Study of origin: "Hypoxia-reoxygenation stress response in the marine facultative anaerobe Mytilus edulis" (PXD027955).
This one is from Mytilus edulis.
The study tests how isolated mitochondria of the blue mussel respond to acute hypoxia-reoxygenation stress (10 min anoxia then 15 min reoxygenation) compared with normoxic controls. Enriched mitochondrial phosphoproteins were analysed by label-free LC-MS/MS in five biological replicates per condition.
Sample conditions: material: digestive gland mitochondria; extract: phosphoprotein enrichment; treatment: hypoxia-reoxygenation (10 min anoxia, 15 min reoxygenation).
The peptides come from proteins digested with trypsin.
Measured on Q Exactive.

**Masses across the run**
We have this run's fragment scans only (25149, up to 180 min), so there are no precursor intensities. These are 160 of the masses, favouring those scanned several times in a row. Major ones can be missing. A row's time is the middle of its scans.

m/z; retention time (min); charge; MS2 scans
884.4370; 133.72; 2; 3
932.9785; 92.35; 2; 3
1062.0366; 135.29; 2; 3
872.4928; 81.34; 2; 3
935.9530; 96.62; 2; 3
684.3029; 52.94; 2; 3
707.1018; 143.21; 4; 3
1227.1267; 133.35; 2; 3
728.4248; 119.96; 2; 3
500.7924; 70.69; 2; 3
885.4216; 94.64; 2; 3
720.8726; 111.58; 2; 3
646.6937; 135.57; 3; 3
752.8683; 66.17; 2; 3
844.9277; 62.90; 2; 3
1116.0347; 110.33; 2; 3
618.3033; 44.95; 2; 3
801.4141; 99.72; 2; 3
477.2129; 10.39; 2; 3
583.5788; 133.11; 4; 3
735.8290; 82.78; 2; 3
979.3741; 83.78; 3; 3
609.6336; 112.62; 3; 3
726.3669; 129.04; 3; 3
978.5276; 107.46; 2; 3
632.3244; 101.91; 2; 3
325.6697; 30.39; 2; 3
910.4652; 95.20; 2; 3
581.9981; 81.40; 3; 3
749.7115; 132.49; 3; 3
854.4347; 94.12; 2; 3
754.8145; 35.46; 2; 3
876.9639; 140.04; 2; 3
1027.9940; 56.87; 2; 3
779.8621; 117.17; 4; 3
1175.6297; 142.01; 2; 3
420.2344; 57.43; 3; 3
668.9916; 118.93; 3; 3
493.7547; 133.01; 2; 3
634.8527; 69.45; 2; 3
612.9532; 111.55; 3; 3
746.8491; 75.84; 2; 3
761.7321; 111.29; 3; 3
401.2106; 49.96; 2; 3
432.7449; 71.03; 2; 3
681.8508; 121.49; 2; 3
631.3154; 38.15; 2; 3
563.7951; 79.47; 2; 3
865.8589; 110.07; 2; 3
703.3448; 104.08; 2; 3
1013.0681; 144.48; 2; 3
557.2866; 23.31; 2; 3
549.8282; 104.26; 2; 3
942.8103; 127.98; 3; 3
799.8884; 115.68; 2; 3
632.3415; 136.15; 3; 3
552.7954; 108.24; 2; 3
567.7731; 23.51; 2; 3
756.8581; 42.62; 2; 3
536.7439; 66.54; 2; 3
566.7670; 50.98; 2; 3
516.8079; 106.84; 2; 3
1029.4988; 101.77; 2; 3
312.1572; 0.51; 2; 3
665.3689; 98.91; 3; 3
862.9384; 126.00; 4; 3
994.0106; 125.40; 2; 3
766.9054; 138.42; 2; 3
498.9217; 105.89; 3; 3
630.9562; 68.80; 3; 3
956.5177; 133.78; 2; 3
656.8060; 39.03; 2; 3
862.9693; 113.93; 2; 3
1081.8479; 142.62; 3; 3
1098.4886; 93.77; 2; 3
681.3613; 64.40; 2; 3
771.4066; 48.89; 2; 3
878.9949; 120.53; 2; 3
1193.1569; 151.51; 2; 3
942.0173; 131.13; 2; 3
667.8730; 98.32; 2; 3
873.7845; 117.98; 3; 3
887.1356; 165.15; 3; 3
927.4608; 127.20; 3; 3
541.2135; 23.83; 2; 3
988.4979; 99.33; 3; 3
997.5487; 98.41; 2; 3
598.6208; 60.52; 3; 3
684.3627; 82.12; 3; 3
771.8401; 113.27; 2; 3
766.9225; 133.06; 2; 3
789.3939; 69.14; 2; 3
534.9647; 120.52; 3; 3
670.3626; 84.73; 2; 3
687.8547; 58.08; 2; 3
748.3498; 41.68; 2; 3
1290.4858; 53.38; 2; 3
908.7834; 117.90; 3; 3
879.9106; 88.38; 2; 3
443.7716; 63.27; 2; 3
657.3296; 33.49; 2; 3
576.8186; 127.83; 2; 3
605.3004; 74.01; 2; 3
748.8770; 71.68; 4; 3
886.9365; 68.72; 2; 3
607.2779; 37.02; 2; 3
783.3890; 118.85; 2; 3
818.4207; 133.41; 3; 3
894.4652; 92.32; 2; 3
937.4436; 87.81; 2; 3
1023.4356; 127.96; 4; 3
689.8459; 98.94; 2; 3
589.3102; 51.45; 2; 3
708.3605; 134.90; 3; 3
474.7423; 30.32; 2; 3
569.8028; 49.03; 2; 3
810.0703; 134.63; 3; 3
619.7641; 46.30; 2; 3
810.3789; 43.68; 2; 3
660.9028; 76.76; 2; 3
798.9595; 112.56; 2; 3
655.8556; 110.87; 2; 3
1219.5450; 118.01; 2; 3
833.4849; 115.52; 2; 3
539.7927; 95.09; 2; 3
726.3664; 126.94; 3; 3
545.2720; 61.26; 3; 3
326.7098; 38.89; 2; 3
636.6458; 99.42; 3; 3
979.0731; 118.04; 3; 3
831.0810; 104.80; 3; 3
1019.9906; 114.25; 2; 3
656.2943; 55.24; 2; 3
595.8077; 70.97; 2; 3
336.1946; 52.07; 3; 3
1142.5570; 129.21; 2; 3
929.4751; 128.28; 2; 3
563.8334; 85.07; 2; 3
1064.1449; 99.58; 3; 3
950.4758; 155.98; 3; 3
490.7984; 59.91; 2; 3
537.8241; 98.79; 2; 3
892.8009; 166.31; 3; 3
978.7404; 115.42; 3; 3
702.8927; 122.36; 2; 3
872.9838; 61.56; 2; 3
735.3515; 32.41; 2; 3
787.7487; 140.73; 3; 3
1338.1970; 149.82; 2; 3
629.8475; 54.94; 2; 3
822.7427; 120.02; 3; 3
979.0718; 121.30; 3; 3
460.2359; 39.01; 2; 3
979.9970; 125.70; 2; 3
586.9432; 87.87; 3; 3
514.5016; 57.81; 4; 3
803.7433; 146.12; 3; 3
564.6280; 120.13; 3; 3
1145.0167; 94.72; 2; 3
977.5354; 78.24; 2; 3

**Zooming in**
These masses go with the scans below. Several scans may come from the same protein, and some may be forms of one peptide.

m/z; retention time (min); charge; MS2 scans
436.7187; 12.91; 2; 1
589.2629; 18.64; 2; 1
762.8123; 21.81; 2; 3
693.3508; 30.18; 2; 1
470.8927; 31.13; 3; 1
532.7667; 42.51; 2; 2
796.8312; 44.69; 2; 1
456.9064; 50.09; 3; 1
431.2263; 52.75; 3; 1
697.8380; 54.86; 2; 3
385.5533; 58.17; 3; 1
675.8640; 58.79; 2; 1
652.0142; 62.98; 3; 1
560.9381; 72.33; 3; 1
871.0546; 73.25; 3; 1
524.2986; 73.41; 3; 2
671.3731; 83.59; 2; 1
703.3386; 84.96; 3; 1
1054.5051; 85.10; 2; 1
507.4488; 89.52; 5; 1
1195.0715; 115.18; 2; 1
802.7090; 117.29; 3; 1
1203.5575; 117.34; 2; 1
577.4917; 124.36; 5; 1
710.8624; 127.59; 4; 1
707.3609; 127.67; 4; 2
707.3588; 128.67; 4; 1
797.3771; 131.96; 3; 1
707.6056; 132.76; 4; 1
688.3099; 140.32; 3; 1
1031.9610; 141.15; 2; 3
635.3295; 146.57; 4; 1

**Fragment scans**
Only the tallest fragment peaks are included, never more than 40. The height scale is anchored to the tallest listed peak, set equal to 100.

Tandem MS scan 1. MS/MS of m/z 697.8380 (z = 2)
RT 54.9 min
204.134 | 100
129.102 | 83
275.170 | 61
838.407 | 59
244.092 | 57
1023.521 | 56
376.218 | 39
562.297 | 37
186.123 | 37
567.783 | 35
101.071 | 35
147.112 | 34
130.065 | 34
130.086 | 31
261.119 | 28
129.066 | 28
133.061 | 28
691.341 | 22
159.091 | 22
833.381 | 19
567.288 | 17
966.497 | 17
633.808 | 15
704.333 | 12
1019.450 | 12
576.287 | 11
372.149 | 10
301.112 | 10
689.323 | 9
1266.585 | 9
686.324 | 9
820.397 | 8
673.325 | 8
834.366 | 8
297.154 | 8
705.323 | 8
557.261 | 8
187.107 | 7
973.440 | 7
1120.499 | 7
Assignment: GADQGKFEWTAGK 0.99
Fragment annotation: 147.112 -> y1; 204.134 -> y2; 275.170 -> y3; 376.218 -> y4; 562.297 -> y5; 691.341 -> y6; 838.407 -> y7; 966.497 -> y8; 1023.521 -> y9; 633.808 -> y11²⁺; 129.066 -> b2; 244.092 -> b3; 372.149 -> b4; 557.261 -> b6; 704.333 -> b7; 833.381 -> b8; 1019.450 -> b9; 1120.499 -> b10; 129.102 -> y1-H2O; 130.086 -> y1-NH3; 186.123 -> y2-H2O; 187.107 -> y2-NH3; 673.325 -> y6-H2O; 820.397 -> y7-H2O; 567.288 -> y10-H2O²⁺; 567.783 -> y10-NH3²⁺; 686.324 -> b7-H2O; 101.071 -> a2; 689.323 -> precursor-NH3²⁺; 301.112 -> DQG internal; 159.091 -> Imm-W

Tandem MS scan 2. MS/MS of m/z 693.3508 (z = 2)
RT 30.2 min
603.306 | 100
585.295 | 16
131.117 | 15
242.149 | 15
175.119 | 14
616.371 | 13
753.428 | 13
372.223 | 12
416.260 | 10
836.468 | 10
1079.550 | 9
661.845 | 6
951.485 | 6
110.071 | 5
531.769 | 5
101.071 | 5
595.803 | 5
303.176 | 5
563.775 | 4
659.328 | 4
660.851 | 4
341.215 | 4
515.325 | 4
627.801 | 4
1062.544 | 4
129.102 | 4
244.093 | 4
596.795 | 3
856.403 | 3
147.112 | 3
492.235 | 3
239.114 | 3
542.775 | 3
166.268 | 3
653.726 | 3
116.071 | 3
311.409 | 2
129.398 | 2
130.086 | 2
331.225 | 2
Assignment: LQQDM[Oxidation]HTVLQR at M+1 0.90; else LQQ[Deamidated]DM[Oxidation]HTVLQR 0.05
A deamidated peptide is hard to tell from a heavier isotope of the unmodified one.
Fragment annotation, assuming the first: 175.119 -> y1; 303.176 -> y2; 416.260 -> y3; 515.325 -> y4; 616.371 -> y5; 753.428 -> y6; 242.149 -> b2; 836.468 -> y7-CH4SO; 1079.550 -> y9-CH4SO; 563.775 -> y9-NH3²⁺; 627.801 -> y10-NH3²⁺; 596.795 -> b10-H2O²⁺; 660.851 -> precursor-CH4SO²⁺; 341.215 -> VLQ internal; 101.071 -> Imm-Q; 110.071 -> Imm-H

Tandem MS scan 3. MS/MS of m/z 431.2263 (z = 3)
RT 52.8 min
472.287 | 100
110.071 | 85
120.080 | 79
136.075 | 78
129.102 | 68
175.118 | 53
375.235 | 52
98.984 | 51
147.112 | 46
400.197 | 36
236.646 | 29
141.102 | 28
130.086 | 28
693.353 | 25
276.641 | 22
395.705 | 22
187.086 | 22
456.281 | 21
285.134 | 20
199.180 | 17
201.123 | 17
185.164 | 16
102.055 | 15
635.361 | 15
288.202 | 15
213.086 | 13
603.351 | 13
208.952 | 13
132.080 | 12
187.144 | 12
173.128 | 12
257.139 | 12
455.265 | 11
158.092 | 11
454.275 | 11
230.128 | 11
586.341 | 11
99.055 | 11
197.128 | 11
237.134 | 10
Assignment: YVHFSANPSLR at M+1 0.99
Fragment annotation: 175.118 -> y1; 288.202 -> y2; 375.235 -> y3; 472.287 -> y4; 236.646 -> y4²⁺; 400.197 -> b3; 158.092 -> y1-NH3; 454.275 -> y4-H2O; 455.265 -> y4-NH3; 173.128 -> SL-CO internal; 201.123 -> SL internal; 237.134 -> VH internal; 257.139 -> HF-CO internal; 285.134 -> HF internal; 110.071 -> Imm-H; 120.080 -> Imm-F; 136.075 -> Imm-Y

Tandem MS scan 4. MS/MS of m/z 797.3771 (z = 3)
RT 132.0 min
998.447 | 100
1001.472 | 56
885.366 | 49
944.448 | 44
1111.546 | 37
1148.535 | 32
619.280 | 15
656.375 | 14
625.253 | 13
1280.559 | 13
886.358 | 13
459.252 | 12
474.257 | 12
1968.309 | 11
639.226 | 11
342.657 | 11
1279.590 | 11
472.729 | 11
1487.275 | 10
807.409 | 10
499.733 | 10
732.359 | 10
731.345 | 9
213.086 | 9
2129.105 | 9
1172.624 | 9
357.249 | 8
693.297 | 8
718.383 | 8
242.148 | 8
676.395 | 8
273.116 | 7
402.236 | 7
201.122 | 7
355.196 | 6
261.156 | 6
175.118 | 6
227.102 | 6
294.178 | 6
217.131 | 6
Assignment: N[Deamidated]LHGDSPYLIMFGPDIC[Carbamidomethyl]GPGTK 0.90
Fragment annotation: 402.236 -> y4; 459.252 -> y5; 619.280 -> y6; 732.359 -> y7; 944.448 -> y9; 472.729 -> y9²⁺; 1001.472 -> y10; 1148.535 -> y11; 1279.590 -> y12; 625.253 -> b6; 885.366 -> b8; 998.447 -> b9; 499.733 -> b9²⁺; 1111.546 -> b10; 201.122 -> a2; 213.086 -> PD internal

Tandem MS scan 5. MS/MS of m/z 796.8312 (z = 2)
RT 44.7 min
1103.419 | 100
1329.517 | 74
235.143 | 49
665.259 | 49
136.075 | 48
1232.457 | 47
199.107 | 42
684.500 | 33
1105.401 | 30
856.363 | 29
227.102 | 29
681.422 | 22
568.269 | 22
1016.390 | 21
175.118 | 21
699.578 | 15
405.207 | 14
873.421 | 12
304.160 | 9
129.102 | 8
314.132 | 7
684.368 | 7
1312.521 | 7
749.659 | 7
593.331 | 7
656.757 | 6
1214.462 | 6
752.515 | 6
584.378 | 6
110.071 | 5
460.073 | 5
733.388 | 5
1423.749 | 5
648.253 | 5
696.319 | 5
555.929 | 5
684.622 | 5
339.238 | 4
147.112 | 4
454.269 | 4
Assignment: YVPESC[Carbamidomethyl]C[Carbamidomethyl]QYTER at M+1 0.99
Fragment annotation: 175.118 -> y1; 304.160 -> y2; 405.207 -> y3; 568.269 -> y4; 696.319 -> y5; 856.363 -> y6; 1016.390 -> y7; 1103.419 -> y8; 1232.457 -> y9; 1329.517 -> y10; 665.259 -> y10²⁺; 1214.462 -> y9-H2O; 235.143 -> a2; 199.107 -> PE-CO internal; 227.102 -> PE internal; 314.132 -> PES internal; 136.075 -> Imm-Y

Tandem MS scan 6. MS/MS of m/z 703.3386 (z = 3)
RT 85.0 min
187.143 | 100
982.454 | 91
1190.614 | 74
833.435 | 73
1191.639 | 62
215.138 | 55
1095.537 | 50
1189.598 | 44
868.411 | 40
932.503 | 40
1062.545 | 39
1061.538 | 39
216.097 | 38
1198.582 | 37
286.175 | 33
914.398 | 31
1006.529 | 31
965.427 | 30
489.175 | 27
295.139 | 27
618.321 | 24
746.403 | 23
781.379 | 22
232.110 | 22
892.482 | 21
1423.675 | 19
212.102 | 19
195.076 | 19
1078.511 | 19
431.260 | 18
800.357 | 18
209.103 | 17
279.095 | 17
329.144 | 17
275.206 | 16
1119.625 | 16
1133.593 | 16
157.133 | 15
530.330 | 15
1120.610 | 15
Assignment: NPTIC[Carbamidomethyl]VNDVINSYNNDKK 0.99
Fragment annotation: 275.206 -> y2; 618.321 -> y5; 781.379 -> y6; 868.411 -> y7; 982.454 -> y8; 1095.537 -> y9; 1423.675 -> y12; 212.102 -> b2; 914.398 -> b8; 965.427 -> y8-NH3; 1078.511 -> y9-NH3; 195.076 -> b2-NH3; 295.139 -> b3-H2O; 329.144 -> VND internal; 489.175 -> C[Carbamidomethyl]VND internal

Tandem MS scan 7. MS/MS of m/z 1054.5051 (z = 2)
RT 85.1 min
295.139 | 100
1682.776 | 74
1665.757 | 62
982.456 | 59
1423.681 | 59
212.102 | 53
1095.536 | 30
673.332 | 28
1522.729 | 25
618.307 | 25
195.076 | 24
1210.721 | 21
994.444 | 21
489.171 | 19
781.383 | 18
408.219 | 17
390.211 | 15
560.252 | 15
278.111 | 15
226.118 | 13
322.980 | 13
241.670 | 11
The same neutral mass as scan 6, at another charge and at about the same time. The peaks in common include scan 6's b2, y6, y8, y9 and y12.
Assignment: NPTIC[Carbamidomethyl]VNDVINSYNNDKK 0.90
Fragment annotation: 781.383 -> y6; 982.456 -> y8; 1095.536 -> y9; 1423.681 -> y12; 1682.776 -> y14; 212.102 -> b2; 1665.757 -> y14-NH3; 195.076 -> b2-NH3; 295.139 -> b3-H2O; 408.219 -> b4-H2O; 278.111 -> YN internal

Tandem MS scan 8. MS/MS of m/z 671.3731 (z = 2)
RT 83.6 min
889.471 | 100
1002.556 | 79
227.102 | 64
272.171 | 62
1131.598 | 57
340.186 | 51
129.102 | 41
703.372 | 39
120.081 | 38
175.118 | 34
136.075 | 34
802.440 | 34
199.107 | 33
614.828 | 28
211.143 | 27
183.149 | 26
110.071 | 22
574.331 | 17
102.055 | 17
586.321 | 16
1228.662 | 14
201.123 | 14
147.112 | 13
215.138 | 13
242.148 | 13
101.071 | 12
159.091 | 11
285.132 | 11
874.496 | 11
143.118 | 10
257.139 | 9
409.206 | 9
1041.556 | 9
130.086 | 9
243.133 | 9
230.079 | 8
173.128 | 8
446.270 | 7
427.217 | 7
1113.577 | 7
Assignment: LPELSVEQSIAR 0.99
Fragment annotation: 175.118 -> y1; 446.270 -> y4; 574.331 -> y5; 703.372 -> y6; 802.440 -> y7; 889.471 -> y8; 1002.556 -> y9; 1131.598 -> y10; 614.828 -> y11²⁺; 211.143 -> b2; 340.186 -> b3; 183.149 -> a2; 173.128 -> LS-CO internal; 199.107 -> PE-CO internal; 201.123 -> LS internal; 215.138 -> EL-CO internal; 227.102 -> PE internal; 243.133 -> EL internal; 427.217 -> PELS internal; 101.071 -> Imm-Q; 102.055 -> Imm-E

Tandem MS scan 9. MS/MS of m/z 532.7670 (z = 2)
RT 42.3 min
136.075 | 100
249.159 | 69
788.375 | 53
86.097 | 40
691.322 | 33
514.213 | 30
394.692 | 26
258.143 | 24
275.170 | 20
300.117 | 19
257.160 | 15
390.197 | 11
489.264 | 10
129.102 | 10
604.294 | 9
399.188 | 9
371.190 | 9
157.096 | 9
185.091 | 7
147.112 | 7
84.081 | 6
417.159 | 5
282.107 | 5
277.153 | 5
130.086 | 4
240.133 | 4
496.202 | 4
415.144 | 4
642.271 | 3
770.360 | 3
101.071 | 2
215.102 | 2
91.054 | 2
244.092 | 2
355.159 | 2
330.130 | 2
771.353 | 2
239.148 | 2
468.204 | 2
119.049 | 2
Assignment: LYPSDVDQK 0.99
Fragment annotation: 147.112 -> y1; 275.170 -> y2; 390.197 -> y3; 489.264 -> y4; 604.294 -> y5; 691.322 -> y6; 788.375 -> y7; 394.692 -> y7²⁺; 277.153 -> b2; 129.102 -> y1-H2O; 130.086 -> y1-NH3; 257.160 -> y2-H2O; 258.143 -> y2-NH3; 770.360 -> y7-H2O; 771.353 -> y7-NH3; 249.159 -> a2; 157.096 -> PS-CO internal; 185.091 -> PS internal; 215.102 -> DV internal; 244.092 -> DQ internal; 282.107 -> PSD-H2O internal; 300.117 -> PSD internal; 330.130 -> DVD internal; 399.188 -> PSDV internal; 417.159 -> SDVD internal; 514.213 -> PSDVD internal; 642.271 -> PSDVDQ internal; 84.081 -> Imm-K-NH3; 86.097 -> Imm-L/I; 101.071 -> Imm-Q; 136.075 -> Imm-Y

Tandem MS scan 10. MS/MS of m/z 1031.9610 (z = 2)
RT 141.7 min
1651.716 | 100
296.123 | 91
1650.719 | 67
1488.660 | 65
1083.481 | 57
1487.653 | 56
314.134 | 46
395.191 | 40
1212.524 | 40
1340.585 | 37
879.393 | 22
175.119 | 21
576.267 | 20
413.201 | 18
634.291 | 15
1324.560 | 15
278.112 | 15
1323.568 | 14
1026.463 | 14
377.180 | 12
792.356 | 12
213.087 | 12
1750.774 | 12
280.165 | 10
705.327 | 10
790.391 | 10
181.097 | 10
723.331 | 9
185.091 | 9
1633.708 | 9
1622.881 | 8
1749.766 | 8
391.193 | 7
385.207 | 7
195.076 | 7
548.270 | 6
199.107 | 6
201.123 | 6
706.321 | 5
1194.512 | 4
Assignment: DPTVYFQEGFSSAGWTDR 0.99
Fragment annotation: 175.119 -> y1; 391.193 -> y3; 634.291 -> y5; 705.327 -> y6; 792.356 -> y7; 879.393 -> y8; 1026.463 -> y9; 1083.481 -> y10; 1212.524 -> y11; 1340.585 -> y12; 1487.653 -> y13; 1650.719 -> y14; 1749.766 -> y15; 213.087 -> b2; 314.134 -> b3; 413.201 -> b4; 576.267 -> b5; 723.331 -> b6; 1194.512 -> y11-H2O; 1323.568 -> y12-NH3; 195.076 -> b2-H2O; 296.123 -> b3-H2O; 395.191 -> b4-H2O; 185.091 -> a2; 385.207 -> a4; 548.270 -> a5; 181.097 -> PT-H2O internal; 199.107 -> PT internal; 201.123 -> TV internal; 1488.660 -> y13 13C; 1651.716 -> y14 13C; 1750.774 -> y15 13C

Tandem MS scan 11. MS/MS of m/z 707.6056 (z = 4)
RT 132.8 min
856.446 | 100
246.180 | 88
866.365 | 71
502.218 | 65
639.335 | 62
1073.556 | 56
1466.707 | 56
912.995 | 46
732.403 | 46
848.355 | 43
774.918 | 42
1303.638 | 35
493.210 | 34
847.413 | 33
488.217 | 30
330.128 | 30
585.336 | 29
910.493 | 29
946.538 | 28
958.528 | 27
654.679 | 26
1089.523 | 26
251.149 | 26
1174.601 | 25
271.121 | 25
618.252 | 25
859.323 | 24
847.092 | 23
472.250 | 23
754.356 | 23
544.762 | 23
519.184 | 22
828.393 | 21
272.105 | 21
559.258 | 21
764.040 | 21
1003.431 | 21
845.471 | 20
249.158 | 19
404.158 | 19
Assignment: C[Carbamidomethyl]KDDVFTHLYTLIVRPDN[Deamidated]TYEVK 0.98
Fragment annotation: 246.180 -> y2; 639.335 -> y5; 754.356 -> y6; 774.918 -> y13²⁺; 856.446 -> y14²⁺; 912.995 -> y15²⁺; 654.679 -> y16³⁺; 847.092 -> y21³⁺; 404.158 -> b3; 519.184 -> b4; 618.252 -> b5; 866.365 -> b7; 1003.431 -> b8; 502.218 -> b8²⁺; 764.040 -> b19³⁺; 271.121 -> b2-H2O; 272.105 -> b2-NH3; 848.355 -> b7-H2O; 493.210 -> b8-H2O²⁺; 251.149 -> HL internal; 330.128 -> DDV internal

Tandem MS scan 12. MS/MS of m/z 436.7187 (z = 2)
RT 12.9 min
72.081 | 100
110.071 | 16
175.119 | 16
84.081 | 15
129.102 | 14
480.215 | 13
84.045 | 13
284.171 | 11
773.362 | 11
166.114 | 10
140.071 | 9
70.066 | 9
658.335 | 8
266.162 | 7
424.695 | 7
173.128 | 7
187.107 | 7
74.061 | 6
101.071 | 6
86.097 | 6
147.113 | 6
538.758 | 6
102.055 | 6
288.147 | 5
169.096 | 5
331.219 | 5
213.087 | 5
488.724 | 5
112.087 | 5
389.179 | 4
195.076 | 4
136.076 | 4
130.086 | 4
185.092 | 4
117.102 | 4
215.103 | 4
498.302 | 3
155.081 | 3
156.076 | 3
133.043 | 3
Assignment: VDC[Carbamidomethyl]TLHK 0.99
Fragment annotation: 147.113 -> y1; 284.171 -> y2; 498.302 -> y4; 658.335 -> y5; 773.362 -> y6; 215.103 -> b2; 129.102 -> y1-H2O; 130.086 -> y1-NH3; 266.162 -> y2-H2O; 187.107 -> a2; 72.081 -> Imm-V; 74.061 -> Imm-T; 84.081 -> Imm-K-NH3; 86.097 -> Imm-L/I; 110.071 -> Imm-H; 133.043 -> Imm-C(cam)

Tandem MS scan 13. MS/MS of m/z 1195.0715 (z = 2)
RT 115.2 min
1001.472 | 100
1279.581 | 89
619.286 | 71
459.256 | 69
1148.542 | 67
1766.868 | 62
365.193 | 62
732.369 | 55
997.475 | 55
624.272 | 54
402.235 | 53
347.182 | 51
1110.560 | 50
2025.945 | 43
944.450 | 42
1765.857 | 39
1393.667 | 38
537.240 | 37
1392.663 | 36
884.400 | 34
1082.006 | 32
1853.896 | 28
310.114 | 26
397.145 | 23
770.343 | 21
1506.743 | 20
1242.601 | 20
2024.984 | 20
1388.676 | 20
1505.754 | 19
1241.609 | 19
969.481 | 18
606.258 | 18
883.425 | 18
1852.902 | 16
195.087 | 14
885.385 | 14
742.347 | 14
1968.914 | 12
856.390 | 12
Relative to scan 4, this peptide measures about 0.98 Da lighter. The peaks in common include that scan's y4, y5, y6, y7, y9, y10, y11 and y12. Moved by the same mass: scan 4's b6 to 624.272, b8 to 884.400, b9 to 997.475, b10 to 1110.560.
Assignment: NLHGDSPYLIMFGPDIC[Carbamidomethyl]GPGTK 0.99
Fragment annotation: 402.235 -> y4; 459.256 -> y5; 619.286 -> y6; 732.369 -> y7; 944.450 -> y9; 1001.472 -> y10; 1148.542 -> y11; 1279.581 -> y12; 1392.663 -> y13; 1505.754 -> y14; 1765.857 -> y16; 883.425 -> y16²⁺; 1852.902 -> y17; 365.193 -> b3; 537.240 -> b5; 624.272 -> b6; 884.400 -> b8; 997.475 -> b9; 1110.560 -> b10; 1241.609 -> b11; 1388.676 -> b12; 347.182 -> b3-H2O; 606.258 -> b6-H2O; 856.390 -> a8; 969.481 -> a9; 195.087 -> HG internal; 310.114 -> HGD internal; 397.145 -> HGDS internal; 1393.667 -> y13 13C; 1766.868 -> y16 13C; 1853.896 -> y17 13C

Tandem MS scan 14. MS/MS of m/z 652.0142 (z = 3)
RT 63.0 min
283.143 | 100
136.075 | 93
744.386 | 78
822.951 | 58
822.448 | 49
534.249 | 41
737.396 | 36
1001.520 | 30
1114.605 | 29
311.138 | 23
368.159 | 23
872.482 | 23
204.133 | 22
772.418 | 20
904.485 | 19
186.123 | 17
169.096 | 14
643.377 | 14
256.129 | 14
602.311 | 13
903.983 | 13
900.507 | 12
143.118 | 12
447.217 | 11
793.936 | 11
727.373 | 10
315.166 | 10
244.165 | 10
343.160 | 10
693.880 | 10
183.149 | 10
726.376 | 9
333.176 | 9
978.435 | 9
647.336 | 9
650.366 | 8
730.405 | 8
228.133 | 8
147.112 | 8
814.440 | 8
Assignment: FYGISSK[Carbamidomethyl]LEKPISNEGK 0.90
Fragment annotation: 147.112 -> y1; 204.133 -> y2; 333.176 -> y3; 447.217 -> y4; 534.249 -> y5; 647.336 -> y6; 744.386 -> y7; 872.482 -> y8; 1001.520 -> y9; 1114.605 -> y10; 650.366 -> y11²⁺; 693.880 -> y12²⁺; 737.396 -> y13²⁺; 793.936 -> y14²⁺; 822.448 -> y15²⁺; 903.983 -> y16²⁺; 311.138 -> b2; 368.159 -> b3; 186.123 -> y2-H2O; 315.166 -> y3-H2O; 726.376 -> y7-H2O; 283.143 -> a2; 136.075 -> Imm-Y; 822.951 -> y15²⁺ 13C; 904.485 -> y16²⁺ 13C

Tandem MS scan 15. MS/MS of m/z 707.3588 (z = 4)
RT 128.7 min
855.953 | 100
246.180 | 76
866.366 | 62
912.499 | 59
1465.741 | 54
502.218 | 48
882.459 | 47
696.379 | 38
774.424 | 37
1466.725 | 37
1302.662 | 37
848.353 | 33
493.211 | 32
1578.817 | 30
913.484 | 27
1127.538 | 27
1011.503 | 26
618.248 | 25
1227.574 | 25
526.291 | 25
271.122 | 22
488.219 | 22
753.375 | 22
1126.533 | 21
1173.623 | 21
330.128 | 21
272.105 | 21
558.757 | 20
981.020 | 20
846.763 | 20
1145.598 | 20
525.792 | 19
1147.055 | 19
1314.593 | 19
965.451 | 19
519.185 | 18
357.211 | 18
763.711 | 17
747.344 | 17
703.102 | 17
Compared with scan 11, the neutral mass is about 0.99 Da lighter. Recurring here: scan 11's b4, b5, b7, b8²⁺ and y2. Shifted by that mass, divided by the ion's charge: that scan's b19³⁺ to 763.711, y6 to 753.375, y13²⁺ to 774.424, y14²⁺ to 855.953, y15²⁺ to 912.499.
Assignment: C[Carbamidomethyl]KDDVFTHLYTLIVRPDNTYEVK 0.99
Fragment annotation: 246.180 -> y2; 753.375 -> y6; 965.451 -> y8; 774.424 -> y13²⁺; 855.953 -> y14²⁺; 912.499 -> y15²⁺; 981.020 -> y16²⁺; 846.763 -> y21³⁺; 519.185 -> b4; 618.248 -> b5; 866.366 -> b7; 502.218 -> b8²⁺; 558.757 -> b9²⁺; 763.711 -> b19³⁺; 357.211 -> y3-H2O; 271.122 -> b2-H2O; 272.105 -> b2-NH3; 848.353 -> b7-H2O; 493.211 -> b8-H2O²⁺; 703.102 -> precursor-NH3⁴⁺; 330.128 -> DDV internal

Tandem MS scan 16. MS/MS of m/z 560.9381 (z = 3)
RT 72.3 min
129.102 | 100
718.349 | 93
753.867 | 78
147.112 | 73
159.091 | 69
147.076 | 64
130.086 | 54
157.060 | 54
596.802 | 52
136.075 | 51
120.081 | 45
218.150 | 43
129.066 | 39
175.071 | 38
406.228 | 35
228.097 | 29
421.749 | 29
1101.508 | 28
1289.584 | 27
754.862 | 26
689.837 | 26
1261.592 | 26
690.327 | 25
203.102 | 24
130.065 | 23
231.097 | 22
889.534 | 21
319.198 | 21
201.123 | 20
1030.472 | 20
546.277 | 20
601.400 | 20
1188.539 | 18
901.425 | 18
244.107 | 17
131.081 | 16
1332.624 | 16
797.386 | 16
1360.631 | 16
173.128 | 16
Assignment: SSAGWTDRWVESTAK 0.99
Fragment annotation: 147.112 -> y1; 218.150 -> y2; 319.198 -> y3; 406.228 -> y4; 546.277 -> y9²⁺; 596.802 -> y10²⁺; 689.837 -> y11²⁺; 718.349 -> y12²⁺; 753.867 -> y13²⁺; 797.386 -> y14²⁺; 175.071 -> b2; 129.102 -> y1-H2O; 130.086 -> y1-NH3; 201.123 -> y2-NH3; 157.060 -> b2-H2O; 228.097 -> b3-H2O; 147.076 -> a2; 129.066 -> AG internal; 244.107 -> GW internal; 159.091 -> Imm-W

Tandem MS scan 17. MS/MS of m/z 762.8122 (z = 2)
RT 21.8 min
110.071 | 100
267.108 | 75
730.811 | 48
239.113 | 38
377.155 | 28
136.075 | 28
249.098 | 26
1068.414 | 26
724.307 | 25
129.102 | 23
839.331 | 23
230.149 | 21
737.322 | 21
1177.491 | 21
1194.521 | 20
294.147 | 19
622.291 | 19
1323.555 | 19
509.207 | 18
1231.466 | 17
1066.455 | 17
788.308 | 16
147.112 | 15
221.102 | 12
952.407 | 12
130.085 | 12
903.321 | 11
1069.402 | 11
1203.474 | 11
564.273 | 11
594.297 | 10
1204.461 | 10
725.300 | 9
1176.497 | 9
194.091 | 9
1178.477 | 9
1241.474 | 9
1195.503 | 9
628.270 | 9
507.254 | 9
Assignment: HEQNIDC[Carbamidomethyl]GGGYM[Oxidation]K 0.99
Fragment annotation: 147.112 -> y1; 294.147 -> y2; 628.270 -> y6; 788.308 -> y7; 903.321 -> y8; 267.108 -> b2; 509.207 -> b4; 622.291 -> b5; 737.322 -> b6; 1068.414 -> b10; 1231.466 -> b11; 129.102 -> y1-H2O; 130.085 -> y1-NH3; 230.149 -> y2-CH4SO; 507.254 -> y5-CH4SO; 564.273 -> y6-CH4SO; 724.307 -> y7-CH4SO; 839.331 -> y8-CH4SO; 1066.455 -> y10-CH4SO; 1194.521 -> y11-CH4SO; 1241.474 -> y11-NH3; 1323.555 -> y12-CH4SO; 249.098 -> b2-H2O; 377.155 -> b3-H2O; 239.113 -> a2; 594.297 -> a5; 1203.474 -> a11; 730.811 -> precursor-CH4SO²⁺; 110.071 -> Imm-H; 136.075 -> Imm-Y

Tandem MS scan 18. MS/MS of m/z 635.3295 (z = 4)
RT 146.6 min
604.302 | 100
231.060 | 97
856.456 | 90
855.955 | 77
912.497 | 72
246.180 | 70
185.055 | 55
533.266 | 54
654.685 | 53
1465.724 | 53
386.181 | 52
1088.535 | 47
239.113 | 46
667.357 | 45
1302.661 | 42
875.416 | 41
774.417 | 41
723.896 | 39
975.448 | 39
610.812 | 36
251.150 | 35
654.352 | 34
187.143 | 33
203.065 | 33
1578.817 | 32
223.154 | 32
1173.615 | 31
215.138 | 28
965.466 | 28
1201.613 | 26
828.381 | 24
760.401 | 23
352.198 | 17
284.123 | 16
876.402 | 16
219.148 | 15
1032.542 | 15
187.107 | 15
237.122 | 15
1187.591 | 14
Relative to scan 15, the neutral mass is about 288.12 Da lighter. The peaks in common include that scan's y2, y8, y13²⁺, y14²⁺ and y15²⁺. Moved by the same mass: scan 15's b4 to 231.060 (b2 here).
Assignment: DDVFTHLYTLIVRPDNTYEVK 0.99
Fragment annotation: 246.180 -> y2; 965.466 -> y8; 610.812 -> y10²⁺; 667.357 -> y11²⁺; 723.896 -> y12²⁺; 774.417 -> y13²⁺; 855.955 -> y14²⁺; 912.497 -> y15²⁺; 654.352 -> y16³⁺; 231.060 -> b2; 828.381 -> b7; 203.065 -> a2; 352.198 -> THL internal; 386.181 -> FTH internal; 654.685 -> y16³⁺ 13C; 856.456 -> y14²⁺ 13C

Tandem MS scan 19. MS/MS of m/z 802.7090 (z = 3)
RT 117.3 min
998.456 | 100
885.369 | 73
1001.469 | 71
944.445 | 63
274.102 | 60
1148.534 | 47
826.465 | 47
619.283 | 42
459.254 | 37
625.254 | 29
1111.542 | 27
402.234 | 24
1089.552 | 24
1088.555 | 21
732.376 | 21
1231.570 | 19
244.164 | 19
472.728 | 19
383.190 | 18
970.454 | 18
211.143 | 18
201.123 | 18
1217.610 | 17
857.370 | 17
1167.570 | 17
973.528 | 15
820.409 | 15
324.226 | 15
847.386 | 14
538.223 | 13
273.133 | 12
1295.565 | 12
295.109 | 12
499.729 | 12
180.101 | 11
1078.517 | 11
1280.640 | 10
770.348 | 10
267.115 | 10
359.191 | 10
Relative to scan 4, this peptide measures about 16.00 Da heavier. Shared peaks include scan 4's y4, y5, y6, y7, y9, y9²⁺, y10 and y11. Moved by the same mass: that scan's y12 to 1295.565.
Assignment: N[Deamidated]LHGDSPYLIM[Oxidation]FGPDIC[Carbamidomethyl]GPGTK 0.90
Fragment annotation: 402.234 -> y4; 459.254 -> y5; 619.283 -> y6; 732.376 -> y7; 847.386 -> y8; 944.445 -> y9; 472.728 -> y9²⁺; 1001.469 -> y10; 1148.534 -> y11; 1295.565 -> y12; 538.223 -> b5; 625.254 -> b6; 885.369 -> b8; 998.456 -> b9; 499.729 -> b9²⁺; 1111.542 -> b10; 1231.570 -> y12-CH4SO; 201.123 -> a2; 857.370 -> a8; 970.454 -> a9; 267.115 -> M[Oxidation]F-CO internal; 295.109 -> M[Oxidation]F internal; 383.190 -> GPDI internal

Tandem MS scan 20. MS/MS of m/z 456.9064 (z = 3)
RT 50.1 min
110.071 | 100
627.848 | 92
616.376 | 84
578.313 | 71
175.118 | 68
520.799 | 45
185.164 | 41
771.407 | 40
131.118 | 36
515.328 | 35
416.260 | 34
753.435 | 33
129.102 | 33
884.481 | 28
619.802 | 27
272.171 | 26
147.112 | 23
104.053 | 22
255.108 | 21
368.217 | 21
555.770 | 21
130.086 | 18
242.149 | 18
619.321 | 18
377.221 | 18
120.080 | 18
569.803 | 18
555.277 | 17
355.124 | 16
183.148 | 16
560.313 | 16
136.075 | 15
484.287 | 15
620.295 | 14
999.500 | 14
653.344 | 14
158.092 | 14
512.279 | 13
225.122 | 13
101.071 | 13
Assignment: LQQDMHTVLQR 0.99
Fragment annotation: 175.118 -> y1; 416.260 -> y3; 515.328 -> y4; 616.376 -> y5; 753.435 -> y6; 377.221 -> y6²⁺; 884.481 -> y7; 999.500 -> y8; 242.149 -> b2; 158.092 -> y1-NH3; 368.217 -> y6-H2O²⁺; 555.277 -> y9-H2O²⁺; 555.770 -> y9-NH3²⁺; 619.802 -> y10-NH3²⁺; 225.122 -> b2-NH3; 101.071 -> Imm-Q; 104.053 -> Imm-M; 110.071 -> Imm-H

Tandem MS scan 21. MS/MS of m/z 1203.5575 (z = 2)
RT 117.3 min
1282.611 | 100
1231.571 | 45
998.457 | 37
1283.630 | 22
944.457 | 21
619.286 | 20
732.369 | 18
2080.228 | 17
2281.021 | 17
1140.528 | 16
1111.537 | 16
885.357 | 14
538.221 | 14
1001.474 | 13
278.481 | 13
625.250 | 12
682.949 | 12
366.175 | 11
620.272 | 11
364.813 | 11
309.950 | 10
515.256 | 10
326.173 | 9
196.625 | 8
The same neutral mass as scan 19, in a different charge state and at about the same time. Shared peaks include scan 19's b6, b8, b9, b10, y6, y7, y9 and y10.
Assignment: N[Deamidated]LHGDSPYLIM[Oxidation]FGPDIC[Carbamidomethyl]GPGTK 0.85
Fragment annotation: 619.286 -> y6; 732.369 -> y7; 944.457 -> y9; 1001.474 -> y10; 366.175 -> b3; 538.221 -> b5; 625.250 -> b6; 885.357 -> b8; 998.457 -> b9; 1111.537 -> b10; 1231.571 -> y12-CH4SO

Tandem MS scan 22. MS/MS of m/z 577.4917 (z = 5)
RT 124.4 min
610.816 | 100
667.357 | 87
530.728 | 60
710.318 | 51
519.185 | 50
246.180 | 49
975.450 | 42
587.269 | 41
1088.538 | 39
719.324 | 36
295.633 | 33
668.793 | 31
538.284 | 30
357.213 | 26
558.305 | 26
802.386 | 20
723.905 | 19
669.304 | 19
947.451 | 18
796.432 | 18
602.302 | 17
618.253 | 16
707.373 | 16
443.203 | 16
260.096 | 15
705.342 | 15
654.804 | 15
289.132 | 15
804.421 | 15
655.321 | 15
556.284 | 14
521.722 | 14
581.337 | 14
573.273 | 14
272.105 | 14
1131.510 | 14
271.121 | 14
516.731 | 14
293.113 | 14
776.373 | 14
Relative to scan 15, the neutral mass is about 57.02 Da heavier. Recurring here: that scan's b4, b5 and y2. Shifted by that mass, divided by the ion's charge: scan 15's b8²⁺ to 530.728, b9²⁺ to 587.269.
Assignment: C[Carbamidomethyl]KDDVFTH[Carbamidomethyl]LYTLIVRPDNTYEVK 0.70
Fragment annotation: 246.180 -> y2; 538.284 -> y4; 610.816 -> y10²⁺; 667.357 -> y11²⁺; 723.905 -> y12²⁺; 289.132 -> b2; 519.185 -> b4; 260.096 -> b4²⁺; 618.253 -> b5; 530.728 -> b8²⁺; 587.269 -> b9²⁺; 719.324 -> b11²⁺; 357.213 -> y3-H2O; 947.451 -> y8-H2O; 602.302 -> y10-NH3²⁺; 271.121 -> b2-H2O; 272.105 -> b2-NH3; 521.722 -> b8-H2O²⁺; 710.318 -> b11-H2O²⁺; 293.113 -> YE internal; 443.203 -> FTH[Carbamidomethyl] internal; 556.284 -> FTH[Carbamidomethyl]L internal

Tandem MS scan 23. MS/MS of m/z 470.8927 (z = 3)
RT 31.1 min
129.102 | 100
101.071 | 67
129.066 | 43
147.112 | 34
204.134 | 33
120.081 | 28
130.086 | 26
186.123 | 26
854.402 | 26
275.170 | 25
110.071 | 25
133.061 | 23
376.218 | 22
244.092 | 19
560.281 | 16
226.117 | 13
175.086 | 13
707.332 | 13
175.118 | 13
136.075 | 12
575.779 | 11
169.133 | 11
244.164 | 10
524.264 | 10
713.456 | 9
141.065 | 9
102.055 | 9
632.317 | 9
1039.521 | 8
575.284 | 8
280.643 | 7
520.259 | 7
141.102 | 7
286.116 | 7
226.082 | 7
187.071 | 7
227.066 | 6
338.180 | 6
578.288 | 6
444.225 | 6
Against scan 1, the neutral mass is about 15.99 Da heavier. The peaks in common include that scan's b2, b3, y1, y2, y3 and y4. Moved by the same mass: scan 1's y5 to 578.288, y6 to 707.332, y7 to 854.402, y9 to 1039.521.
Assignment: GADQGKFEW[Oxidation]TAGK 0.90
Fragment annotation: 147.112 -> y1; 204.134 -> y2; 275.170 -> y3; 376.218 -> y4; 578.288 -> y5; 707.332 -> y6; 854.402 -> y7; 1039.521 -> y9; 520.259 -> y9²⁺; 129.066 -> b2; 244.092 -> b3; 129.102 -> y1-H2O; 130.086 -> y1-NH3; 186.123 -> y2-H2O; 560.281 -> y5-H2O; 280.643 -> y5-H2O²⁺; 575.284 -> y10-H2O²⁺; 575.779 -> y10-NH3²⁺; 226.082 -> b3-H2O; 101.071 -> a2; 187.071 -> AD internal; 102.055 -> Imm-E; 120.081 -> Imm-F

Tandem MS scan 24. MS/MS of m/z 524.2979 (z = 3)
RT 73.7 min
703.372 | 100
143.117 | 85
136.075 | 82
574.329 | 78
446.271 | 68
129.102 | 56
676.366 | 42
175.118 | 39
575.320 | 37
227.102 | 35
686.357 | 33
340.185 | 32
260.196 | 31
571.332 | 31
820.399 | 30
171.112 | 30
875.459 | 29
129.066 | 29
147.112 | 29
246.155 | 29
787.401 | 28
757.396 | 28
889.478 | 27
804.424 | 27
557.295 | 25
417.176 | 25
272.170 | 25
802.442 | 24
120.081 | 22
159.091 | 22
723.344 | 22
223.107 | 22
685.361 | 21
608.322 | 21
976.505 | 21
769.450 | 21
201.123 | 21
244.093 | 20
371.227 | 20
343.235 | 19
Relative to scan 8, the neutral mass is about 229.14 Da heavier. The peaks in common include that scan's y1, y4, y5, y6, y7 and y8.
Assignment: TKLPELSVEQSIAR 0.98
Fragment annotation: 175.118 -> y1; 246.155 -> y2; 446.271 -> y4; 574.329 -> y5; 703.372 -> y6; 802.442 -> y7; 889.478 -> y8; 343.235 -> b3; 769.450 -> b7; 685.361 -> y6-H2O; 340.185 -> LPE internal

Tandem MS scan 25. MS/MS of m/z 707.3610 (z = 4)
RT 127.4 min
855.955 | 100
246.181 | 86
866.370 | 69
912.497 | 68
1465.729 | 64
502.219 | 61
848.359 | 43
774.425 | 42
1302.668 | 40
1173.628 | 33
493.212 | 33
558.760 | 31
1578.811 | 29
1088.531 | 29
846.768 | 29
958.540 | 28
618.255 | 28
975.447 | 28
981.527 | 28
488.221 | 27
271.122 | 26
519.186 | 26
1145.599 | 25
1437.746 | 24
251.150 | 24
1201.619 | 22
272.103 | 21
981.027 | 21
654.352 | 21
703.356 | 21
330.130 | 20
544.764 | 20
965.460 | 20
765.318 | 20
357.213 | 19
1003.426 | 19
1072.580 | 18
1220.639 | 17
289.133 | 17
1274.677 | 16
The same precursor as scan 15. The peaks in common include scan 15's b9²⁺, y2, y8, y13²⁺, y14²⁺, y15²⁺, y16²⁺ and y21³⁺.
Assignment: C[Carbamidomethyl]KDDVFTHLYTLIVRPDNTYEVK 0.99
Fragment annotation: 246.181 -> y2; 965.460 -> y8; 774.425 -> y13²⁺; 855.955 -> y14²⁺; 912.497 -> y15²⁺; 981.027 -> y16²⁺; 654.352 -> y16³⁺; 846.768 -> y21³⁺; 289.133 -> b2; 519.186 -> b4; 618.255 -> b5; 765.318 -> b6; 866.370 -> b7; 1003.426 -> b8; 502.219 -> b8²⁺; 558.760 -> b9²⁺; 357.213 -> y3-H2O; 271.122 -> b2-H2O; 272.103 -> b2-NH3; 848.359 -> b7-H2O; 493.212 -> b8-H2O²⁺; 251.150 -> HL internal; 330.130 -> DDV internal; 981.527 -> y16²⁺ 13C

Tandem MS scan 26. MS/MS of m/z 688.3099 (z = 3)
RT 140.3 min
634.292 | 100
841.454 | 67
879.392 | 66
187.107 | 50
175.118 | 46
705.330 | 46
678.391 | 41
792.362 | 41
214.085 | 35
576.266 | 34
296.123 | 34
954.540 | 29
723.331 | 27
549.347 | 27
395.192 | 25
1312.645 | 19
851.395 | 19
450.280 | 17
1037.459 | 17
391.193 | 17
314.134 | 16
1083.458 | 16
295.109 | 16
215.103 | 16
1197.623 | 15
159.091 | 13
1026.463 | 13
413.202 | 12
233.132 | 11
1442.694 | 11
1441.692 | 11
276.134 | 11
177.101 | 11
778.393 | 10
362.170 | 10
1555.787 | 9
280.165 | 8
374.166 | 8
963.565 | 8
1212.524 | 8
Same neutral mass as scan 10, at another charge. Shared peaks include that scan's y1, y3, y5, y6, y7, y8, y9 and y11.
Assignment: DPTVYFQEGFSSAGWTDR 0.99
Fragment annotation: 175.118 -> y1; 391.193 -> y3; 634.292 -> y5; 705.330 -> y6; 792.362 -> y7; 879.392 -> y8; 1026.463 -> y9; 1212.524 -> y11; 314.134 -> b3; 413.202 -> b4; 576.266 -> b5; 723.331 -> b6; 851.395 -> b7; 1037.459 -> b9; 374.166 -> y3-NH3; 296.123 -> b3-H2O; 395.192 -> b4-H2O; 276.134 -> FQ internal; 159.091 -> Imm-W

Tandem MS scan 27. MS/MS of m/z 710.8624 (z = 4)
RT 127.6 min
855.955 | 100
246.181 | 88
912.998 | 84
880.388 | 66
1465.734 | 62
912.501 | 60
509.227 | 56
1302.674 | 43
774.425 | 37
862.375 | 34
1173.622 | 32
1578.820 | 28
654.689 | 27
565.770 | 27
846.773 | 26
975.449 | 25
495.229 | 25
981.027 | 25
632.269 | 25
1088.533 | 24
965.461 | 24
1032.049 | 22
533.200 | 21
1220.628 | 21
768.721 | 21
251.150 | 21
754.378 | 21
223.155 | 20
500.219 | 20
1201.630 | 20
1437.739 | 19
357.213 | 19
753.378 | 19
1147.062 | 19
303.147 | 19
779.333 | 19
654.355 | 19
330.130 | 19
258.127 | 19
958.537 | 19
Assignment: C[Carbamidomethyl]KD[Methyl]DVFTHLYTLIVRPDNTYEVK 0.40; else C[Carbamidomethyl]KDD[Methyl]VFTHLYTLIVRPDNTYEVK 0.40; else C[Carbamidomethyl]K[Methyl]DDVFTHLYTLIVRPDNTYEVK 0.15
The peaks do not settle the modification site.
Fragment annotation, assuming the first: 246.181 -> y2; 753.378 -> y6; 965.461 -> y8; 1220.628 -> y10; 774.425 -> y13²⁺; 855.955 -> y14²⁺; 912.501 -> y15²⁺; 981.027 -> y16²⁺; 654.355 -> y16³⁺; 533.200 -> b4; 632.269 -> b5; 779.333 -> b6; 880.388 -> b7; 509.227 -> b8²⁺; 565.770 -> b9²⁺; 357.213 -> y3-H2O; 862.375 -> b7-H2O; 500.219 -> b8-H2O²⁺; 223.155 -> HL-CO internal; 251.150 -> HL internal; 654.689 -> y16³⁺ 13C; 912.998 -> y15²⁺ 13C

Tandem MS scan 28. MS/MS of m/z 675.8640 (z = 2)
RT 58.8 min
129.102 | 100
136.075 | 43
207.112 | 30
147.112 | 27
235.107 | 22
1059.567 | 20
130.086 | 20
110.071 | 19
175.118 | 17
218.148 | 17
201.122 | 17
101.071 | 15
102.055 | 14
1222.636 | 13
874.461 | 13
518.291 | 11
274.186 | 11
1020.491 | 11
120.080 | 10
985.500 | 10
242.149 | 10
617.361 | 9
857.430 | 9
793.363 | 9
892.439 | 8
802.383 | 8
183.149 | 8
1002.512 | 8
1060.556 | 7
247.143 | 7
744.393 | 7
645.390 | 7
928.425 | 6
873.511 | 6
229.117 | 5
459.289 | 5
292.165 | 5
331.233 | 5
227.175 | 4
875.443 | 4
Assignment: KYADIDSVQIAK 0.99
Fragment annotation: 147.112 -> y1; 218.148 -> y2; 331.233 -> y3; 459.289 -> y4; 645.390 -> y6; 873.511 -> y8; 1059.567 -> y10; 1222.636 -> y11; 292.165 -> b2; 793.363 -> b7; 892.439 -> b8; 1020.491 -> b9; 129.102 -> y1-H2O; 130.086 -> y1-NH3; 201.122 -> y2-NH3; 101.071 -> Imm-Q; 136.075 -> Imm-Y

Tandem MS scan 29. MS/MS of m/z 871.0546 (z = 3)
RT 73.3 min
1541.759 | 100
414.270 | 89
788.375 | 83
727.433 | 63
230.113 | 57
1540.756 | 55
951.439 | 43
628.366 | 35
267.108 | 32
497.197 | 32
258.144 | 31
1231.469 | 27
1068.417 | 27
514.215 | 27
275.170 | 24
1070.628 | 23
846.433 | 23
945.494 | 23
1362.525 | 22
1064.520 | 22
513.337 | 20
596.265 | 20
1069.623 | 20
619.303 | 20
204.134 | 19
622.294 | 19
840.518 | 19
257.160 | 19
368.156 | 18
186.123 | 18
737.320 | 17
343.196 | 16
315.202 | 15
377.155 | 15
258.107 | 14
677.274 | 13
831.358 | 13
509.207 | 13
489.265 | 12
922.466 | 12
Against scan 9, the neutral mass is about 1546.62 Da heavier. The peaks in common include that scan's y2, y4 and y7.
Assignment: HEQNIDC[Carbamidomethyl]GGGYMK[Carbamidomethyl]LYPSDVDQK 0.85
Fragment annotation: 275.170 -> y2; 489.265 -> y4; 788.375 -> y7; 951.439 -> y8; 1064.520 -> y9; 267.108 -> b2; 509.207 -> b4; 622.294 -> b5; 737.320 -> b6; 1068.417 -> b10; 1231.469 -> b11; 1362.525 -> b12; 257.160 -> y2-H2O; 258.144 -> y2-NH3; 377.155 -> b3-H2O; 497.197 -> b9-H2O²⁺; 514.215 -> PSDVD internal

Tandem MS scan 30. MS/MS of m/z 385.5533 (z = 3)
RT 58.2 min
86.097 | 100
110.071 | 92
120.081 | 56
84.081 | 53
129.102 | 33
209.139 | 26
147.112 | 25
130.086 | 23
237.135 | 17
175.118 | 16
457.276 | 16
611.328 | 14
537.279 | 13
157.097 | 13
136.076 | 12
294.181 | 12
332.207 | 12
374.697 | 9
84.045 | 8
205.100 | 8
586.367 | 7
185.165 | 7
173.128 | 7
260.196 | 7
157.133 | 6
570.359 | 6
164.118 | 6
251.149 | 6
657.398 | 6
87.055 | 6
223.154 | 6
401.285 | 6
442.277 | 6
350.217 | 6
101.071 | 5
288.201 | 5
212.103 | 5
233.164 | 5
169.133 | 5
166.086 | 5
Assignment: HVLFNHIFK 0.99
Fragment annotation: 147.112 -> y1; 294.181 -> y2; 237.135 -> b2; 350.217 -> b3; 611.328 -> b5; 374.697 -> b6²⁺; 129.102 -> y1-H2O; 130.086 -> y1-NH3; 332.207 -> b3-H2O; 209.139 -> a2; 223.154 -> HI-CO internal; 251.149 -> HI internal; 84.081 -> Imm-K-NH3; 86.097 -> Imm-L/I; 87.055 -> Imm-N; 110.071 -> Imm-H; 120.081 -> Imm-F

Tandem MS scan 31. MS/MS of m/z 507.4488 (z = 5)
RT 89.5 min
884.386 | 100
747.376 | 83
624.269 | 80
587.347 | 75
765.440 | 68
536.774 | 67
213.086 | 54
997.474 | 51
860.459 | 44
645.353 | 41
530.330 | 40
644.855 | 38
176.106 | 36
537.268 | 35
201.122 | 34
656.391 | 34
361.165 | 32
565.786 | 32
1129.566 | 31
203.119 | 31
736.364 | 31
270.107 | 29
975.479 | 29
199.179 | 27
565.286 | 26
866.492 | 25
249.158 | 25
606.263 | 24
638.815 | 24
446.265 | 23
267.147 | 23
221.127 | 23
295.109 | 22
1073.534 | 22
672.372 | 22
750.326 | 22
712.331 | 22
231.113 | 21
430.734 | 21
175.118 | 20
Against scan 13, this peptide measures about 144.08 Da heavier. The peaks in common include that scan's b6, b8 and b9.
Assignment: NLHGDSPYLIM[Oxidation]FGPDIC[Carbamidomethyl]GPGTKK 0.99
Fragment annotation: 530.330 -> y5; 587.347 -> y6; 747.376 -> y7; 860.459 -> y8; 430.734 -> y8²⁺; 975.479 -> y9; 536.774 -> y10²⁺; 1129.566 -> y11; 565.286 -> y11²⁺; 638.815 -> y12²⁺; 712.331 -> y13²⁺; 624.269 -> b6; 361.165 -> b7²⁺; 884.386 -> b8; 997.474 -> b9; 606.263 -> b6-H2O; 213.086 -> PD internal; 270.107 -> GPD internal; 295.109 -> M[Oxidation]F internal; 537.268 -> YLIM[Oxidation] internal; 565.786 -> y11²⁺ 13C

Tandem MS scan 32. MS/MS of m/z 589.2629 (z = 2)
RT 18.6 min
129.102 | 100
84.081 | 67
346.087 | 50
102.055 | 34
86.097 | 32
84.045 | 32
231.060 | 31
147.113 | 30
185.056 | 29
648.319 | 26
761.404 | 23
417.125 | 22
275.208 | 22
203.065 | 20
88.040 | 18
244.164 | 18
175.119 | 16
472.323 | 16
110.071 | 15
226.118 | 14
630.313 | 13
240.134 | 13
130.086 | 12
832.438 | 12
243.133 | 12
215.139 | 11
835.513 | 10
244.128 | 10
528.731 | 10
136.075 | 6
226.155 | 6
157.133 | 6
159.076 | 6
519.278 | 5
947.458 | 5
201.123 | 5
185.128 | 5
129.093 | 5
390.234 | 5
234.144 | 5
Assignment: DDDAIEEDKK 0.99
Fragment annotation: 147.113 -> y1; 275.208 -> y2; 390.234 -> y3; 519.278 -> y4; 648.319 -> y5; 761.404 -> y6; 832.438 -> y7; 947.458 -> y8; 231.060 -> b2; 346.087 -> b3; 417.125 -> b4; 129.102 -> y1-H2O; 130.086 -> y1-NH3; 630.313 -> y5-H2O; 88.040 -> a1; 203.065 -> a2; 157.133 -> AI-CO internal; 185.128 -> AI internal; 215.139 -> IE-CO internal; 243.133 -> IE internal; 244.128 -> DK internal; 84.045 -> Imm-E-H2O; 84.081 -> Imm-K-NH3; 86.097 -> Imm-L/I; 102.055 -> Imm-E

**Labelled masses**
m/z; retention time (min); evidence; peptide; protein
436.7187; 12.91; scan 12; VDC[Carbamidomethyl]TLHK; TXNDC5 (A0A8S3VG93)
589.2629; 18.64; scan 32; DDDAIEEDKK; Translocation protein SEC62 (A0A8S3U0C8)
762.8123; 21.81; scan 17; HEQNIDC[Carbamidomethyl]GGGYM[Oxidation]K; Calreticulin (A0A8S3R7D4)
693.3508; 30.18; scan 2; LQQDM[Oxidation]HTVLQR at M+1; Uncharacterized protein (A0A8S3SM10)
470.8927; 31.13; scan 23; GADQGKFEW[Oxidation]TAGK; Calreticulin (A0A8S3R7D4)
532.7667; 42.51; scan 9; LYPSDVDQK; Calreticulin (A0A8S3R7D4)
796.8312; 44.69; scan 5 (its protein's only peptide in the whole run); YVPESC[Carbamidomethyl]C[Carbamidomethyl]QYTER at M+1; Tetraspanin (A0A8S3R0P9) (rests on one peptide)
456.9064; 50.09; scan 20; LQQDMHTVLQR; Uncharacterized protein (A0A8S3SM10)
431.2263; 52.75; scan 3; YVHFSANPSLR at M+1; Uncharacterized protein (A0A8S3SM10)
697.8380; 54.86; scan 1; GADQGKFEWTAGK; Calreticulin (A0A8S3R7D4)
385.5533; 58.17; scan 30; HVLFNHIFK; TGFBI (A0A8S3VGV7)
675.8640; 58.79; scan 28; KYADIDSVQIAK; TXNDC5 (A0A8S3VG93)
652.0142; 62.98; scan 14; FYGISSK[Carbamidomethyl]LEKPISNEGK; Calreticulin (A0A8S3R7D4)
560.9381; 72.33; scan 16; SSAGWTDRWVESTAK; Calreticulin (A0A8S3R7D4)
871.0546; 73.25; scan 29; HEQNIDC[Carbamidomethyl]GGGYMK[Carbamidomethyl]LYPSDVDQK; Calreticulin (A0A8S3R7D4)
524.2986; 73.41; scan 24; TKLPELSVEQSIAR; HLCS (A0A8S3V5B8)
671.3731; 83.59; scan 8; LPELSVEQSIAR; HLCS (A0A8S3V5B8)
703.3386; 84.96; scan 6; NPTIC[Carbamidomethyl]VNDVINSYNNDKK; HLCS (A0A8S3V5B8)
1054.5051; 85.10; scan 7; NPTIC[Carbamidomethyl]VNDVINSYNNDKK; HLCS (A0A8S3V5B8)
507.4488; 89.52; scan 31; NLHGDSPYLIM[Oxidation]FGPDIC[Carbamidomethyl]GPGTKK; Calreticulin (A0A8S3R7D4)
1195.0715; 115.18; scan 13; NLHGDSPYLIMFGPDIC[Carbamidomethyl]GPGTK; Calreticulin (A0A8S3R7D4)
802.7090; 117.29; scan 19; N[Deamidated]LHGDSPYLIM[Oxidation]FGPDIC[Carbamidomethyl]GPGTK; Calreticulin (A0A8S3R7D4)
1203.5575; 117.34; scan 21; N[Deamidated]LHGDSPYLIM[Oxidation]FGPDIC[Carbamidomethyl]GPGTK; Calreticulin (A0A8S3R7D4)
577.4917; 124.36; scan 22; C[Carbamidomethyl]KDDVFTH[Carbamidomethyl]LYTLIVRPDNTYEVK (uncertain); Calreticulin (A0A8S3R7D4), if the peptide is right
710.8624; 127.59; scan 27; C[Carbamidomethyl]KD[Methyl]DVFTHLYTLIVRPDNTYEVK (site uncertain); Calreticulin (A0A8S3R7D4)
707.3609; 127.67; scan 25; C[Carbamidomethyl]KDDVFTHLYTLIVRPDNTYEVK; Calreticulin (A0A8S3R7D4)
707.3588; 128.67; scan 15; C[Carbamidomethyl]KDDVFTHLYTLIVRPDNTYEVK; Calreticulin (A0A8S3R7D4)
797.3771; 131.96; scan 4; N[Deamidated]LHGDSPYLIMFGPDIC[Carbamidomethyl]GPGTK; Calreticulin (A0A8S3R7D4)
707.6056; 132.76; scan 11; C[Carbamidomethyl]KDDVFTHLYTLIVRPDN[Deamidated]TYEVK; Calreticulin (A0A8S3R7D4)
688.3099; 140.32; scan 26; DPTVYFQEGFSSAGWTDR; Calreticulin (A0A8S3R7D4)
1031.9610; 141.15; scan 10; DPTVYFQEGFSSAGWTDR; Calreticulin (A0A8S3R7D4)
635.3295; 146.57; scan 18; DDVFTHLYTLIVRPDNTYEVK; Calreticulin (A0A8S3R7D4)

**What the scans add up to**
- Scans 1, 4, 9, 10, 11, 13, 14, 15, 16, 17, 18, 19, 21, 23, 25, 26, 27, 29 and 31: 11 peptides of Calreticulin (MEDL_18512, A0A8S3R7D4). These scans cover residues 17-54, 73-89, 99-143 and 163-185 of its 412 residues. Scan 22 may belong here too.
- Scans 2, 3 and 20: 2 peptides of Uncharacterized protein (MEDL_34431, A0A8S3SM10). These scans cover residues 266-276 and 441-451 of its 538 residues.
- Scans 6, 7, 8 and 24: 3 peptides of HLCS (MEDL_61780, A0A8S3V5B8). These scans cover residues 70-101 of its 186 residues.
- Scans 12 and 28: 2 peptides of TXNDC5 (MEDL_68026, A0A8S3VG93). These scans cover residues 216-234 of its 436 residues.